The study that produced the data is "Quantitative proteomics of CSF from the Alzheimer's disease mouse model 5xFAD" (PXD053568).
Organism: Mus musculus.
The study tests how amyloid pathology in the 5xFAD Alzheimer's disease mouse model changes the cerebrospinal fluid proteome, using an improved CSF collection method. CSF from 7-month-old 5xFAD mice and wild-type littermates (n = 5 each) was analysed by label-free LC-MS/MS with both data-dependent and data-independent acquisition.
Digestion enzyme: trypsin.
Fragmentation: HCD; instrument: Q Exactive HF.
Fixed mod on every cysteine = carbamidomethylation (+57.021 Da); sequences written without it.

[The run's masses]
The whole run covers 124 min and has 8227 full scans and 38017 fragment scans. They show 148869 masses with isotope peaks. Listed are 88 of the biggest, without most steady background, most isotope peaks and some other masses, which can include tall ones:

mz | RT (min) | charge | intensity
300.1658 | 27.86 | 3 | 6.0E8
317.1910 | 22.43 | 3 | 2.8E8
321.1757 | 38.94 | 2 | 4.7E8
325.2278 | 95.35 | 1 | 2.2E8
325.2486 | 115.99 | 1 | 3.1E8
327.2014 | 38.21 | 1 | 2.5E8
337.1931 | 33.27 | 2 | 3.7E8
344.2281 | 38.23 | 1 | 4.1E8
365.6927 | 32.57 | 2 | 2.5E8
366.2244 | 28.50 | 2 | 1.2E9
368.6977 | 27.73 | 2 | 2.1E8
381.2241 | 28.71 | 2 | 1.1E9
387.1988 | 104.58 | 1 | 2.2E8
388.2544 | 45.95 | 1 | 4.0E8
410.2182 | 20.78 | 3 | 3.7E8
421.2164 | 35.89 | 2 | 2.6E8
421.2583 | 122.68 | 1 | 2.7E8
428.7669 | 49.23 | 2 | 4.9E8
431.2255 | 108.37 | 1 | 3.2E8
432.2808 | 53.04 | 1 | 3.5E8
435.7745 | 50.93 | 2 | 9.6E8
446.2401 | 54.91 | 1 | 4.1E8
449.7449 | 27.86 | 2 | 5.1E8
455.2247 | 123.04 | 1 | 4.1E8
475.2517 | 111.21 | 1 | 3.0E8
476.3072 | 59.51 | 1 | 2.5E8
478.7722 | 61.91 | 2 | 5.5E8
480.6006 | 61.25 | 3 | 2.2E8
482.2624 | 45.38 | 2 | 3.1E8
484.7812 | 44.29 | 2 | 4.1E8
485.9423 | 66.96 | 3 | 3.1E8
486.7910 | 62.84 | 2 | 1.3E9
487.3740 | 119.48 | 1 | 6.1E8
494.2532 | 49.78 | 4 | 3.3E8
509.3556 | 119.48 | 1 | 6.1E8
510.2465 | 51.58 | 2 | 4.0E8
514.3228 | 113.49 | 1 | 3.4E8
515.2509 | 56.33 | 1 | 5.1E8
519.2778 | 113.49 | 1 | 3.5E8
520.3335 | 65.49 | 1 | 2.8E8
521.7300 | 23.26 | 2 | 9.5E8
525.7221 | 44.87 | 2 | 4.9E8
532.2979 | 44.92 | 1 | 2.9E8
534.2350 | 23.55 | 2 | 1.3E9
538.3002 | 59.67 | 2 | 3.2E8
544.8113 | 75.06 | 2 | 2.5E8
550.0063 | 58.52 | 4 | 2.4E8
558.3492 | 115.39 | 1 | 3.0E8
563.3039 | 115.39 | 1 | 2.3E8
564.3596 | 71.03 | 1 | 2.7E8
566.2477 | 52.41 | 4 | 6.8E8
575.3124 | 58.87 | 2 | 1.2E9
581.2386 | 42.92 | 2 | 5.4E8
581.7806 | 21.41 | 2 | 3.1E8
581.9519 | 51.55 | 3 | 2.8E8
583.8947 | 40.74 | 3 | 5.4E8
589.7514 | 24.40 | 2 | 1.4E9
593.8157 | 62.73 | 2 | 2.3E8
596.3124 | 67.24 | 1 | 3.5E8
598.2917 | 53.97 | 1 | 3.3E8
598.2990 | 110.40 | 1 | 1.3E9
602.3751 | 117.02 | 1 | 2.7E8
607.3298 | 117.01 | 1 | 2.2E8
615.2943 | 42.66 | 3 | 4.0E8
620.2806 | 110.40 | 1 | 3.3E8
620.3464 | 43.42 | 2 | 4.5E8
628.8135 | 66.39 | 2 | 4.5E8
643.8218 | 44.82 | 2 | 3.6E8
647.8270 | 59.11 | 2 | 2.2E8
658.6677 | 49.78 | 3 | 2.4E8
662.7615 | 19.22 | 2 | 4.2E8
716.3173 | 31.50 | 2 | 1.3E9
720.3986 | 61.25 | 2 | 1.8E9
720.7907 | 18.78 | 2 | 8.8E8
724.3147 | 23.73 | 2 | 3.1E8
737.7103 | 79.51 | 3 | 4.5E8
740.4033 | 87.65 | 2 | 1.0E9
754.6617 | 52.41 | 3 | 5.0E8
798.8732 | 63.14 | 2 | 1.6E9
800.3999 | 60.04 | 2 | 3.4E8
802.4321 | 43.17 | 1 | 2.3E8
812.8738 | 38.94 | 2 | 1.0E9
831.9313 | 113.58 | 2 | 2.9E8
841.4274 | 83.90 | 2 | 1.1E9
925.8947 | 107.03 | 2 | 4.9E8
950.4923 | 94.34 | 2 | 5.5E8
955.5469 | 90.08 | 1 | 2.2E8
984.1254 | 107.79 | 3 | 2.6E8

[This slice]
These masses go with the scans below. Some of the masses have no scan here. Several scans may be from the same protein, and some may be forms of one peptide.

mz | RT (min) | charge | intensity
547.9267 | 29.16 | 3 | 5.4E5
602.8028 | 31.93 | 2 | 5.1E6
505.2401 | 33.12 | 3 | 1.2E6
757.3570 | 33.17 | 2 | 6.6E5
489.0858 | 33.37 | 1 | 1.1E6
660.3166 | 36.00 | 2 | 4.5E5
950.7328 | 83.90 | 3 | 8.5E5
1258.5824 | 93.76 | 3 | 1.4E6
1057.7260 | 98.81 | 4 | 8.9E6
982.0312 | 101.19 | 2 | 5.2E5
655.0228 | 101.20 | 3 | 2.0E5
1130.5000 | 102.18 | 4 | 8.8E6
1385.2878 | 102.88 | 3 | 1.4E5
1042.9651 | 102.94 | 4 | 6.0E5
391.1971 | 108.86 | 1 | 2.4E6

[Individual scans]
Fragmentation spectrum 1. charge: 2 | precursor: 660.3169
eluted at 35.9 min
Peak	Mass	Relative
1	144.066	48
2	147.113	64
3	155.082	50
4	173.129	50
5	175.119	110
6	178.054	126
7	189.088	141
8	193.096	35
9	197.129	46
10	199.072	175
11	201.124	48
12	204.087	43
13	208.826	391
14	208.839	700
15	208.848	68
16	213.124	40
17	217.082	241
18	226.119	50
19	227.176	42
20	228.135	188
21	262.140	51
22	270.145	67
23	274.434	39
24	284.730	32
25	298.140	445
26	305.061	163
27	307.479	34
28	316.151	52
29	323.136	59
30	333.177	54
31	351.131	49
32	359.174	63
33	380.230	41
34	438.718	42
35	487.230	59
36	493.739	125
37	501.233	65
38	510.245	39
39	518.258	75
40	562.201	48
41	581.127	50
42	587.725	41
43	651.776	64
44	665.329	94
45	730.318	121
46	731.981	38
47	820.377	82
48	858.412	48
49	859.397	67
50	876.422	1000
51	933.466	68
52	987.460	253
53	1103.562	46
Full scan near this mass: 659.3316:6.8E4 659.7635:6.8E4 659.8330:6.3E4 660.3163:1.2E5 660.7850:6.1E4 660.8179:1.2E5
Peak assignments: y1 +K (147.113), y2 +D (262.140), y4 +QQ (518.258), y5 +F (665.329), y7 +PN (876.422), y7 2+ (438.718), y9 +VQ (1103.562), b2 +DT (217.082), b3 +V (316.151), y4-NH3 (501.233), y7-H2O (858.412), y7-NH3 (859.397), y8-NH3 (987.460), y8-H2O 2+ (493.739), b2-H2O (199.072), b3-H2O (298.140), a2 (189.088), int(TV-CO) (173.129), int(TV) (201.124), int(QP) (226.119), int(VQ) (228.135), int(PNF) (359.174), int(QPNF) (487.230), int(PNFQQD) (730.318)
Leading candidate: DTVQPNFQQDK
Estimated confidence: near certain
Runners-up: none
Source protein: Prostaglandin-H2 D-isomerase (Ptgds, O09114)

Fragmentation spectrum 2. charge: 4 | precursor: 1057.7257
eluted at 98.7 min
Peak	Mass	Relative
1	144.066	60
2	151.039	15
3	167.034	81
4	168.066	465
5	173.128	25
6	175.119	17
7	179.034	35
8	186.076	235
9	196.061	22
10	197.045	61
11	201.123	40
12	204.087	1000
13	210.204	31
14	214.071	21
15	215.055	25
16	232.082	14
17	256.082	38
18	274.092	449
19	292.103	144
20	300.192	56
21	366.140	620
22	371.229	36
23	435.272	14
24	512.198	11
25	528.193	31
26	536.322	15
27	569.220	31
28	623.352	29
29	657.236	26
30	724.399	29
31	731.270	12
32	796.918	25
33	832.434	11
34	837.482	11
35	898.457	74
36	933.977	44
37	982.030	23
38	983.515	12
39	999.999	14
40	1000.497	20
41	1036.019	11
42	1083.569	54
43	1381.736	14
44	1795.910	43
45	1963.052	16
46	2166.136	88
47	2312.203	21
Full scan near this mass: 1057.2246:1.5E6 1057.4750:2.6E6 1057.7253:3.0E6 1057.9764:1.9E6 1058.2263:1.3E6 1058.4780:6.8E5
Peak assignments: y1 +R (175.119), y3 +FL (435.272), y4 +T (536.322), y5 +S (623.352), y6 +T (724.399), y7 +L (837.482), y15 2+ (796.918), y16 2+ +A (832.434), b2 +TV (201.123), b3 +V (300.192), b4 +A (371.229), a2 (173.128), oxonium HexNAc fragment (144.066), oxonium HexNAc-2H2O (168.066), oxonium HexNAc-H2O (186.076), oxonium HexNAc (204.087), oxonium NeuAc-H2O (274.092), oxonium NeuAc (292.103), oxonium HexHexNAc (366.140), oxonium HexHexNAcFuc (512.198), oxonium Hex2HexNAc (528.193), oxonium HexHexNAcNeuAc (657.236), Y0 2+ (982.030), Y1 2+ (1083.569), Y0 (1963.052), Y1 (2166.136), Y1+Fuc (2312.203)
Leading candidate: TVVAPSTEGGLN[Glycan:HexNAc5Hex5Fuc1NeuAc1]LTSTFLR at M+2
Estimated confidence: very likely
Runners-up: none
Source protein: Prostaglandin-H2 D-isomerase (Ptgds, O09114)

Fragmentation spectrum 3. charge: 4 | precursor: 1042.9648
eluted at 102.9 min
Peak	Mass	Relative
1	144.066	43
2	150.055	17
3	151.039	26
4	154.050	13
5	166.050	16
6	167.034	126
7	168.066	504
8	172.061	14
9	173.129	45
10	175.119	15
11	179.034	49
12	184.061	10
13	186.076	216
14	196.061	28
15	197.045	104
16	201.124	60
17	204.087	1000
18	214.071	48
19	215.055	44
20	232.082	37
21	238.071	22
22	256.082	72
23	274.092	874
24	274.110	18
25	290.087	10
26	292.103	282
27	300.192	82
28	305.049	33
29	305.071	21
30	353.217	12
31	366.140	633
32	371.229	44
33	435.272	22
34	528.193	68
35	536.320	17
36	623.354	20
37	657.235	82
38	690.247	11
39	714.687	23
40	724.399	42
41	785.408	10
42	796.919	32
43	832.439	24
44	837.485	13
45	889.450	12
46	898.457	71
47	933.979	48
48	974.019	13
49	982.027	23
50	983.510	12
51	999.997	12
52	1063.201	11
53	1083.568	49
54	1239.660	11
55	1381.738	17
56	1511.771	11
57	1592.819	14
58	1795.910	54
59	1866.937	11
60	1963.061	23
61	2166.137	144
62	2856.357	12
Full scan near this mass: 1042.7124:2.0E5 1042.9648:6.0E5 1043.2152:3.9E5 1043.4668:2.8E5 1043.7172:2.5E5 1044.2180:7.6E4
Peak assignments: y1 +R (175.119), y3 +FL (435.272), y4 +T (536.320), y5 +S (623.354), y6 +T (724.399), y7 +L (837.485), y15 (1592.819), y15 2+ (796.919), y16 2+ +A (832.439), b2 +TV (201.124), b3 +V (300.192), b4 +A (371.229), b8 (785.408), b13 (1239.660), b4-H2O (353.217), b16-NH3 (1511.771), a2 (173.129), oxonium HexNAc fragment (144.066), oxonium HexNAc-2H2O (168.066), oxonium HexNAc-H2O (186.076), oxonium HexNAc (204.087), oxonium NeuAc-H2O (274.092), oxonium NeuAc (292.103), oxonium HexHexNAc (366.140), oxonium Hex2HexNAc (528.193), oxonium HexHexNAcNeuAc (657.235), Y0 2+ (982.027), Y1 2+ (1083.568), Y0 (1963.061), Y1 (2166.137)
Leading candidate: TVVAPSTEGGLN[Glycan:HexNAc4Hex5NeuAc2]LTSTFLR at M+1
Estimated confidence: very likely
Runners-up: none
Source protein: Prostaglandin-H2 D-isomerase (Ptgds, O09114)

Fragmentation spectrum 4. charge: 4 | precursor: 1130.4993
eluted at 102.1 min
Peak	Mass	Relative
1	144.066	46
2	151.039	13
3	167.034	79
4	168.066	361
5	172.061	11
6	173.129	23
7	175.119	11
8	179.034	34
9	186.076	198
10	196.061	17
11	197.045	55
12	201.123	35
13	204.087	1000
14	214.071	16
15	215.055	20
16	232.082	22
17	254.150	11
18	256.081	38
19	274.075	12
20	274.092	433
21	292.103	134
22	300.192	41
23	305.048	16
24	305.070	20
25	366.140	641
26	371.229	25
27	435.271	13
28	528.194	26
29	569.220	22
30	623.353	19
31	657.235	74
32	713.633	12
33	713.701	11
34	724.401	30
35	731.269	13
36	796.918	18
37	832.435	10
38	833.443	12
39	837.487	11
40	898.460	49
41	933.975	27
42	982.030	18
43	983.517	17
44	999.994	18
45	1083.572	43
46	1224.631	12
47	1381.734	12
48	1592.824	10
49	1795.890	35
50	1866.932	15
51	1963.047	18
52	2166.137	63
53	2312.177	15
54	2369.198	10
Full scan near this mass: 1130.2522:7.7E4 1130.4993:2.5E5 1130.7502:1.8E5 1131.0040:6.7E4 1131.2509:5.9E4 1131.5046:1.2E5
Peak assignments: y1 +R (175.119), y3 +FL (435.271), y5 +ST (623.353), y6 +T (724.401), y7 +L (837.487), y15 (1592.824), y15 2+ (796.918), y16 2+ +A (832.435), b2 +TV (201.123), b3 +V (300.192), b4 +A (371.229), a2 (173.129), oxonium HexNAc fragment (144.066), oxonium HexNAc-2H2O (168.066), oxonium HexNAc-H2O (186.076), oxonium HexNAc (204.087), oxonium NeuAc-H2O (274.092), oxonium NeuAc (292.103), oxonium HexHexNAc (366.140), oxonium Hex2HexNAc (528.194), oxonium HexHexNAcNeuAc (657.235), Y0 2+ (982.030), Y1 2+ (1083.572), Y0 (1963.047), Y1 (2166.137), Y1+Fuc (2312.177), Y2 (2369.198)
Leading candidate: TVVAPSTEGGLN[Glycan:HexNAc5Hex5Fuc1NeuAc2]LTSTFLR at M+2
Estimated confidence: very likely
Runners-up: none
Source protein: Prostaglandin-H2 D-isomerase (Ptgds, O09114)

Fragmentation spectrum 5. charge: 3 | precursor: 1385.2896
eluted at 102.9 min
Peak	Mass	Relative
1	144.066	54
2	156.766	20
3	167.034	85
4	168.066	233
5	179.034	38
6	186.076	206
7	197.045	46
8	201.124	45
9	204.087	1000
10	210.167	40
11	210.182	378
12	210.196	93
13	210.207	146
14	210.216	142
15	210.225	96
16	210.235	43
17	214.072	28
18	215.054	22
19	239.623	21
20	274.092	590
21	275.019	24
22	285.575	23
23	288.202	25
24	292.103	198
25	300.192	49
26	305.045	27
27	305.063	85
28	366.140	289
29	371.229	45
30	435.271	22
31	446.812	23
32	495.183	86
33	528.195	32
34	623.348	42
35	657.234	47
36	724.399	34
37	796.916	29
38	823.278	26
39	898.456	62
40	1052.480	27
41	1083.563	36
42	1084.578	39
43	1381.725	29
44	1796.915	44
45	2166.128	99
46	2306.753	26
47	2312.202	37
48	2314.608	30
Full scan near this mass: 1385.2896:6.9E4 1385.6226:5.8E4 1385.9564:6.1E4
Peak assignments: y2 +LR (288.202), y3 +F (435.271), y5 +ST (623.348), y6 +T (724.399), y15 2+ (796.916), b2 +TV (201.124), b3 +V (300.192), b4 +A (371.229), oxonium HexNAc fragment (144.066), oxonium HexNAc-2H2O (168.066), oxonium HexNAc-H2O (186.076), oxonium HexNAc (204.087), oxonium NeuAc-H2O (274.092), oxonium NeuAc (292.103), oxonium HexHexNAc (366.140), oxonium Hex2HexNAc (528.195), oxonium HexHexNAcNeuAc (657.234), Y1 2+ (1083.563), Y1 (2166.128), Y1+Fuc (2312.202)
Leading candidate: TVVAPSTEGGLN[Glycan:HexNAc4Hex4Fuc1NeuAc2]LTSTFLR at M+2
Estimated confidence: very likely
Runners-up: none
Source protein: Prostaglandin-H2 D-isomerase (Ptgds, O09114)

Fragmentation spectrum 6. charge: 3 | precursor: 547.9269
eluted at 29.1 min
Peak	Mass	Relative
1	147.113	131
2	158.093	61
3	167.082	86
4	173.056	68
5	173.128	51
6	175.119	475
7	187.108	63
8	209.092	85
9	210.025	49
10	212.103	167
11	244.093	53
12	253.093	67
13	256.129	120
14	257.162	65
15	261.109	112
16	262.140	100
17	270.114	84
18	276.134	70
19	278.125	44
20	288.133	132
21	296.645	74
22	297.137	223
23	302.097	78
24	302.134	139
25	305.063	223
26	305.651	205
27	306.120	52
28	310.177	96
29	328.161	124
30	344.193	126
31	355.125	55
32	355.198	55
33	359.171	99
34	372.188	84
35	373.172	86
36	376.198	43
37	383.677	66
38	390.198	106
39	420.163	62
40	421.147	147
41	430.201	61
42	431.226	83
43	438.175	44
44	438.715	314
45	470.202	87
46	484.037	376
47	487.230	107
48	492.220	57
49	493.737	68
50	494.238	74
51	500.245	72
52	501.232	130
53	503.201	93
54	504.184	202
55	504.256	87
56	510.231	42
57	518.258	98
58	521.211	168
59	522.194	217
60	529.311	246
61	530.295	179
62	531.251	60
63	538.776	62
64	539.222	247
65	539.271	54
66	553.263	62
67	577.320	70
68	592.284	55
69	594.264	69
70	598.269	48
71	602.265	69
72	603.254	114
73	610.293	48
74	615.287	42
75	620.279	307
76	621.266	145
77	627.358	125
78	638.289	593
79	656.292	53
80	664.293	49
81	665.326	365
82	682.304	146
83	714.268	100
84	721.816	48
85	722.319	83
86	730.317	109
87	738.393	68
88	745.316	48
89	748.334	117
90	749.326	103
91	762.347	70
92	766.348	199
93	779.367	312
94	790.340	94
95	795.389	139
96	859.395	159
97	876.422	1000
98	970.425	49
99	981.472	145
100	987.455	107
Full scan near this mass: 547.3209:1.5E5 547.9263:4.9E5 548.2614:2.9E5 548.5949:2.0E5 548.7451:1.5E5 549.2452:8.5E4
Compared with scan 1, the neutral mass is about 322.14 Da heavier. Shared peaks include that scan's y1, y2, y4, y5, y7 and y7 2+. Moved by the same mass: that scan's b2 to 539.222 (b5 here), b3 to 638.289 (b6 here).
Peak assignments: y1 +K (147.113), y2 +D (262.140), y3 +Q (390.198), y4 +Q (518.258), y5 +F (665.326), y6 +N (779.367), y7 +P (876.422), y7 2+ (438.715), b4 (438.175), b5 +T (539.222), b5 2+ (270.114), b6 +V (638.289), b7 +Q (766.348), b7 2+ (383.677), b13 2+ (748.334), y3-H2O (372.188), y3-NH3 (373.172), y4-H2O (500.245), y4-NH3 (501.232), y6-NH3 (762.347), y7-NH3 (859.395), y7-NH3 2+ (430.201), y8-NH3 (987.455), y8-H2O 2+ (493.737), b3-NH3 (306.120), b4-H2O (420.163), b4-NH3 (421.147), b5-H2O (521.211), b5-NH3 (522.194), b5-H2O 2+ (261.109), b6-H2O (620.279), b6-NH3 (621.266), b7-NH3 (749.326), b12-NH3 2+ (682.304), a2 (158.093), a6 (610.293), int(PN) (212.103), int(QD) (244.093), int(HD) (253.093), int(FQ) (276.134), int(PNF) (359.171), int(QPNF) (487.230), int(PNFQQ) (615.287), int(PNFQQD) (730.317), y8-H2O 2+ M+1 (494.238)
Leading candidate: QGHDTVQPNFQQDK
Estimated confidence: near certain
Runners-up: none
Source protein: Prostaglandin-H2 D-isomerase (Ptgds, O09114)

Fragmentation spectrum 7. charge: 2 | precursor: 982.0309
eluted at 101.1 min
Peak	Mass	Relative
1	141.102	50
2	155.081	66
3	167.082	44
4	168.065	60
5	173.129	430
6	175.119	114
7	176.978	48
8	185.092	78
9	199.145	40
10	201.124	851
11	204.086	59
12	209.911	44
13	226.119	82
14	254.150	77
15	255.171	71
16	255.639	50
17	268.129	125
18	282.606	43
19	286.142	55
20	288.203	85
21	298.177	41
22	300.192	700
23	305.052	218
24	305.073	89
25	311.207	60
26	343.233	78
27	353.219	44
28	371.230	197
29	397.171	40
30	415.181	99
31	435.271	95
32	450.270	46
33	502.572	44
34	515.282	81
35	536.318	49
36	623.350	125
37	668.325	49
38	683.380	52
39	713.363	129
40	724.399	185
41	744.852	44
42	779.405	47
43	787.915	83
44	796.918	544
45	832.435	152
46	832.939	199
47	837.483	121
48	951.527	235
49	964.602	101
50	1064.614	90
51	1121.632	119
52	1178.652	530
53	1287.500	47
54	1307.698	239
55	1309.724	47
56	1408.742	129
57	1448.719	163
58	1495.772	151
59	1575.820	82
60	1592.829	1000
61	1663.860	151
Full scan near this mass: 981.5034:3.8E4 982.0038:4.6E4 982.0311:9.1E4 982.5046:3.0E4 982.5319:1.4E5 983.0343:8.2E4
Peak assignments: y1 +R (175.119), y2 +L (288.203), y3 +F (435.271), y4 +T (536.318), y5 +S (623.350), y6 +T (724.399), y7 +L (837.483), y8 +N (951.527), y9 +L (1064.614), y10 +G (1121.632), y11 +G (1178.652), y12 +E (1307.698), y13 +T (1408.742), y14 +S (1495.772), y15 +P (1592.829), y15 2+ (796.918), y16 +A (1663.860), y16 2+ (832.435), b2 +TV (201.124), b3 +V (300.192), b4 +A (371.230), y15-H2O 2+ (787.915), b4-H2O (353.219), b5-H2O (450.270), a2 (173.129), a4 (343.233), int(PS-H2O) (167.082), int(PS) (185.092), int(VV) (199.145), int(PST-H2O) (268.129), int(PST) (286.142), int(PSTE) (415.181), y16 2+ M+1 (832.939)
Leading candidate: TVVAPSTEGGLNLTSTFLR
Estimated confidence: near certain
Runners-up: none
Source protein: Prostaglandin-H2 D-isomerase (Ptgds, O09114)

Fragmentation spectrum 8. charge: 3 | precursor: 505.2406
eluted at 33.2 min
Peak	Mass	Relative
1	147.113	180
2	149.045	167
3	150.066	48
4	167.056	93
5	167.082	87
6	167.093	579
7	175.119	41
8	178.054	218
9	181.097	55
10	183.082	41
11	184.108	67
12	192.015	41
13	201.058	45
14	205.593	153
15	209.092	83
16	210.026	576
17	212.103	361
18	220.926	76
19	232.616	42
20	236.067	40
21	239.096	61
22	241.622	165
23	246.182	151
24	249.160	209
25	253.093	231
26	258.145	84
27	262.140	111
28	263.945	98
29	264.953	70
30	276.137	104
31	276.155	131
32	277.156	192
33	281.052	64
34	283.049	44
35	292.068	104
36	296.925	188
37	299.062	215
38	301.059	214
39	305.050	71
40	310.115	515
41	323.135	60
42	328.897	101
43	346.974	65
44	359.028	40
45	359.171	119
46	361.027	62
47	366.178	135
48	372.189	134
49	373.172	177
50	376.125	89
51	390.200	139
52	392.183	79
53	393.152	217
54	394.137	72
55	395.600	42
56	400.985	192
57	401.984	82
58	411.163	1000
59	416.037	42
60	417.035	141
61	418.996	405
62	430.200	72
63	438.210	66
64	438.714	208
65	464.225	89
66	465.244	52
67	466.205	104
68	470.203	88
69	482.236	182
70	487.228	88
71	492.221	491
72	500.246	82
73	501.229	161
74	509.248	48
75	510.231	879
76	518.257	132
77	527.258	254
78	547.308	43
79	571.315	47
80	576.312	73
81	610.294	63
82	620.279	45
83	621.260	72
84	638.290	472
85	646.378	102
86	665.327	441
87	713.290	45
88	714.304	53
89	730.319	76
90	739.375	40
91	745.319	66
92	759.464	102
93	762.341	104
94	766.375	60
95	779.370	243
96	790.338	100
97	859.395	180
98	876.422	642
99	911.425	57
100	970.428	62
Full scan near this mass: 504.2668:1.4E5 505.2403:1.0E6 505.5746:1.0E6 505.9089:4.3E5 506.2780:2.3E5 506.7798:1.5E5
Relative to scan 6, the neutral mass is about 128.06 Da lighter. Shared peaks include scan 6's y1, y2, y3, y4, y5, y6, y7 and y7 2+. Moved by the same mass: scan 6's b4 to 310.115 (b3 here), b5 to 411.163 (b4 here), b6 to 510.231 (b5 here), b7 to 638.290 (b6 here).
Peak assignments: y1 +K (147.113), y2 +D (262.140), y3 +Q (390.200), y4 +Q (518.257), y5 +F (665.327), y6 +N (779.370), y7 +P (876.422), y7 2+ (438.714), b3 +GHD (310.115), b4 +T (411.163), b5 +V (510.231), b6 +Q (638.290), y3-H2O (372.189), y3-NH3 (373.172), y4-H2O (500.246), y4-NH3 (501.229), y6-NH3 (762.341), y7-NH3 (859.395), y7-NH3 2+ (430.200), b4-H2O (393.152), b5-H2O (492.221), b6-H2O (620.279), b6-NH3 (621.260), b7-H2O 2+ (359.171), a2 (167.093), a5 (482.236), a6 (610.294), int(PN-CO) (184.108), int(PN) (212.103), int(HD) (253.093), int(FQ) (276.137), int(QPNF) (487.228), int(PNFQQD) (730.319)
Leading candidate: GHDTVQPNFQQDK
Estimated confidence: near certain
Runners-up: none
Source protein: Prostaglandin-H2 D-isomerase (Ptgds, O09114)

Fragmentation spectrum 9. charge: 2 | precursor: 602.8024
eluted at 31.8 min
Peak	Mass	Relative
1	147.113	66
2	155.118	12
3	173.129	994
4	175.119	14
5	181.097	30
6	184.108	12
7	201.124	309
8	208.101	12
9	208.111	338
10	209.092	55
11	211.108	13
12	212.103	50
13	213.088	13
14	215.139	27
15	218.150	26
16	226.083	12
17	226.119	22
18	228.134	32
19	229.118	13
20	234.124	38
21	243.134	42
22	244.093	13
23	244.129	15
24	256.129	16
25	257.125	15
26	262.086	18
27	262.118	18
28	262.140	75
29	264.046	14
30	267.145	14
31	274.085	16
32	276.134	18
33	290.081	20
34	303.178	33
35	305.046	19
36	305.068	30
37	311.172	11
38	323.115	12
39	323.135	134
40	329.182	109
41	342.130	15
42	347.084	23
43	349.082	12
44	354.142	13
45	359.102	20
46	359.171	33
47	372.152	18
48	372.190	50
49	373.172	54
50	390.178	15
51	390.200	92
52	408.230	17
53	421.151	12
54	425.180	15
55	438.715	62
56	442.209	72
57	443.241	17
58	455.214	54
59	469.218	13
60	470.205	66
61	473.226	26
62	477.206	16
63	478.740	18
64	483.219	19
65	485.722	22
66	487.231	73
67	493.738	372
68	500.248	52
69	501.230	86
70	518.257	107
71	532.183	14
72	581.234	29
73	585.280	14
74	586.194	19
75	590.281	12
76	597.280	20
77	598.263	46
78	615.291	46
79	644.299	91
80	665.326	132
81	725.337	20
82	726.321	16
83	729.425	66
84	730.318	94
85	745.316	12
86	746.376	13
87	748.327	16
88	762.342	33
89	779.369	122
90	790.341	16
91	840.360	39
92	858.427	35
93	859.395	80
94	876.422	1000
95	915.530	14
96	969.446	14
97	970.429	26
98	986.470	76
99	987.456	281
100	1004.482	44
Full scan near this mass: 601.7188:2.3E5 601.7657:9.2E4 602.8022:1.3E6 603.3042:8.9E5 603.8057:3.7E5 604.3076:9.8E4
Relative to scan 1, the neutral mass is about 115.03 Da lighter. Recurring here: that scan's y1, y2, y4, y5, y7 and y7 2+. Shifted by that mass: scan 1's b3 to 201.124 (b2 here).
Peak assignments: y1 +K (147.113), y2 +D (262.140), y3 +Q (390.200), y4 +Q (518.257), y5 +F (665.326), y6 +N (779.369), y7 +P (876.422), y7 2+ (438.715), y8 +Q (1004.482), b2 +TV (201.124), b3 +Q (329.182), y2-H2O (244.129), y3-H2O (372.190), y3-NH3 (373.172), y4-H2O (500.248), y4-NH3 (501.230), y6-NH3 (762.342), y7-NH3 (859.395), y8-H2O (986.470), y8-NH3 (987.456), y8-H2O 2+ (493.738), b3-H2O (311.172), a2 (173.129), int(PN-CO) (184.108), int(PN) (212.103), int(QP) (226.119), int(VQ) (228.134), int(NF-CO) (234.124), int(QD) (244.093), int(QQ) (257.125), int(NF) (262.118), int(FQ) (276.134), int(PNF) (359.171), int(QQD) (372.152), int(NFQ) (390.178), int(QPNF) (487.231), int(PNFQQ) (615.291), int(PNFQQD) (730.318)
Leading candidate: TVQPNFQQDK
Estimated confidence: near certain
Runners-up: none
Source protein: Prostaglandin-H2 D-isomerase (Ptgds, O09114)

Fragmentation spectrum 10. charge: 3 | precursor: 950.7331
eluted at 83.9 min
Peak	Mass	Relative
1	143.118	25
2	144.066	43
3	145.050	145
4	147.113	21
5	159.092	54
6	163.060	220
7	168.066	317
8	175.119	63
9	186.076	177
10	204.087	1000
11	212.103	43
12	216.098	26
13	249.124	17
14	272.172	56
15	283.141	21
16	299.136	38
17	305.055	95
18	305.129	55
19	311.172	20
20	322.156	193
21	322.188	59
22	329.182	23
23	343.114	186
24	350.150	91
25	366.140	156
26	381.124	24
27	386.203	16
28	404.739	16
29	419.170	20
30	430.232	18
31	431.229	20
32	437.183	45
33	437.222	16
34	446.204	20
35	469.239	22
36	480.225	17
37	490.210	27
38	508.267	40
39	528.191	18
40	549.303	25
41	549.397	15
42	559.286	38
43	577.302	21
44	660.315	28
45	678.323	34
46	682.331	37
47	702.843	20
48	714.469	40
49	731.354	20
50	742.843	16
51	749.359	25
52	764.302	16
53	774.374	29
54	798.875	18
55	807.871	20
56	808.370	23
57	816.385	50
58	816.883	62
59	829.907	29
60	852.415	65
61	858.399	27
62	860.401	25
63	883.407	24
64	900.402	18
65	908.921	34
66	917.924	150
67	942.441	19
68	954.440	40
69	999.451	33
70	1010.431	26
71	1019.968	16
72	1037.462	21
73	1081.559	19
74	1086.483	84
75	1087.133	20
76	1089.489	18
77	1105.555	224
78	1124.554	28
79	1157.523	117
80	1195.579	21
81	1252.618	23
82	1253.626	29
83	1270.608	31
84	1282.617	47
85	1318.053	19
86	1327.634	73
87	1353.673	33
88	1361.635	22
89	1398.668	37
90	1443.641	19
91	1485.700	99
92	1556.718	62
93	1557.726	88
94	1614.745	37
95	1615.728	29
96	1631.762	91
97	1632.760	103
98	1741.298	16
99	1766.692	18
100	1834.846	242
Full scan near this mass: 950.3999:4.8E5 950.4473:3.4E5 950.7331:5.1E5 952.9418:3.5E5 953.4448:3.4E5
Peak assignments: y1 +R (175.119), y2 +F (322.188), y3 +W (508.267), y5 +SS (682.331), y7 +SN (883.407), y8 +A (954.440), y10 +GL (1124.554), y11 +A (1195.579), y12 +S (1282.617), b2 +WY (350.150), b3 +S (437.183), b6 +AGL (678.323), b7 +A (749.359), b10 +SNS (1037.462), b3-H2O (419.170), b4-H2O (490.210), b6-H2O (660.315), b7-H2O (731.354), a2 (322.156), oxonium HexNAc fragment (144.066), oxonium HexNAc-2H2O (168.066), oxonium HexNAc-H2O (186.076), oxonium HexNAc (204.087), oxonium HexHexNAc (366.140), oxonium Hex2HexNAc (528.191), Y0 2+ (816.385), Y1 2+ (917.924), Y0 (1631.762), Y1 (1834.846), int(SAG) (216.098), int(SAGL) (329.182), int(LASN) (386.203), immonium W (159.092), Y0 2+ M+1 (816.883), Y0 M+1 (1632.760)
Leading candidate: WYSAGLASN[Glycan:HexNAc2Hex5]SSWFR at M+2
Estimated confidence: very likely
Runners-up: none
Source protein: Prostaglandin-H2 D-isomerase (Ptgds, O09114)

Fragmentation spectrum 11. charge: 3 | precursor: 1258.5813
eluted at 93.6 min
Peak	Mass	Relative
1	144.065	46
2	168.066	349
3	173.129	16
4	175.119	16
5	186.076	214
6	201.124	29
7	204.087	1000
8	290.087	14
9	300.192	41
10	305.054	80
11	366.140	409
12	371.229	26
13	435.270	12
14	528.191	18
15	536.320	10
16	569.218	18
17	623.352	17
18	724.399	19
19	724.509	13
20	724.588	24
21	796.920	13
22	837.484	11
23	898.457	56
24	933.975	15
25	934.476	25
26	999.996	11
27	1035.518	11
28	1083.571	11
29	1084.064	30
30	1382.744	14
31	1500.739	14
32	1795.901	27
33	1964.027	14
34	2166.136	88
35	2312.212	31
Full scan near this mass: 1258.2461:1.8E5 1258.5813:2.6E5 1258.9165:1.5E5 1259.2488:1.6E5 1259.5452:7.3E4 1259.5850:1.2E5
Peak assignments: -
Leading candidate: none found

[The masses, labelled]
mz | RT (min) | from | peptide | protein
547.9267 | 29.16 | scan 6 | QGHDTVQPNFQQDK | Ptgds
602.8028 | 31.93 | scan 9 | TVQPNFQQDK | Ptgds
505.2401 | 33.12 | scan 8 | GHDTVQPNFQQDK | Ptgds
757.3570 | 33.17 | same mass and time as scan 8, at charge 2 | GHDTVQPNFQQDK | Ptgds
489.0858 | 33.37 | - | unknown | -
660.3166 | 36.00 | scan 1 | DTVQPNFQQDK | Ptgds
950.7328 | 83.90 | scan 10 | WYSAGLASN[Glycan:HexNAc2Hex5]SSWFR at M+2 | Ptgds
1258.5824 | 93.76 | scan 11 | unknown | -
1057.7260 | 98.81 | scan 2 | TVVAPSTEGGLN[Glycan:HexNAc5Hex5Fuc1NeuAc1]LTSTFLR at M+2 | Ptgds
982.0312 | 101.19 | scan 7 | TVVAPSTEGGLNLTSTFLR | Ptgds
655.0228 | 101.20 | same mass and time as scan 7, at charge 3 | TVVAPSTEGGLNLTSTFLR | Ptgds
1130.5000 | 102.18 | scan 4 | TVVAPSTEGGLN[Glycan:HexNAc5Hex5Fuc1NeuAc2]LTSTFLR at M+2 | Ptgds
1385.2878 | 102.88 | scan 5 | TVVAPSTEGGLN[Glycan:HexNAc4Hex4Fuc1NeuAc2]LTSTFLR at M+2 | Ptgds
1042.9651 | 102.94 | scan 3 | TVVAPSTEGGLN[Glycan:HexNAc4Hex5NeuAc2]LTSTFLR at M+1 | Ptgds
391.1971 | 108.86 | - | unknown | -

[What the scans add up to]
- Scans 1, 2, 3, 4, 5, 6, 7, 8, 9 and 10: 6 peptides of Prostaglandin-H2 D-isomerase (Ptgds, O09114). These scans cover residues 25-38, 43-56 and 67-85 of its 189 residues.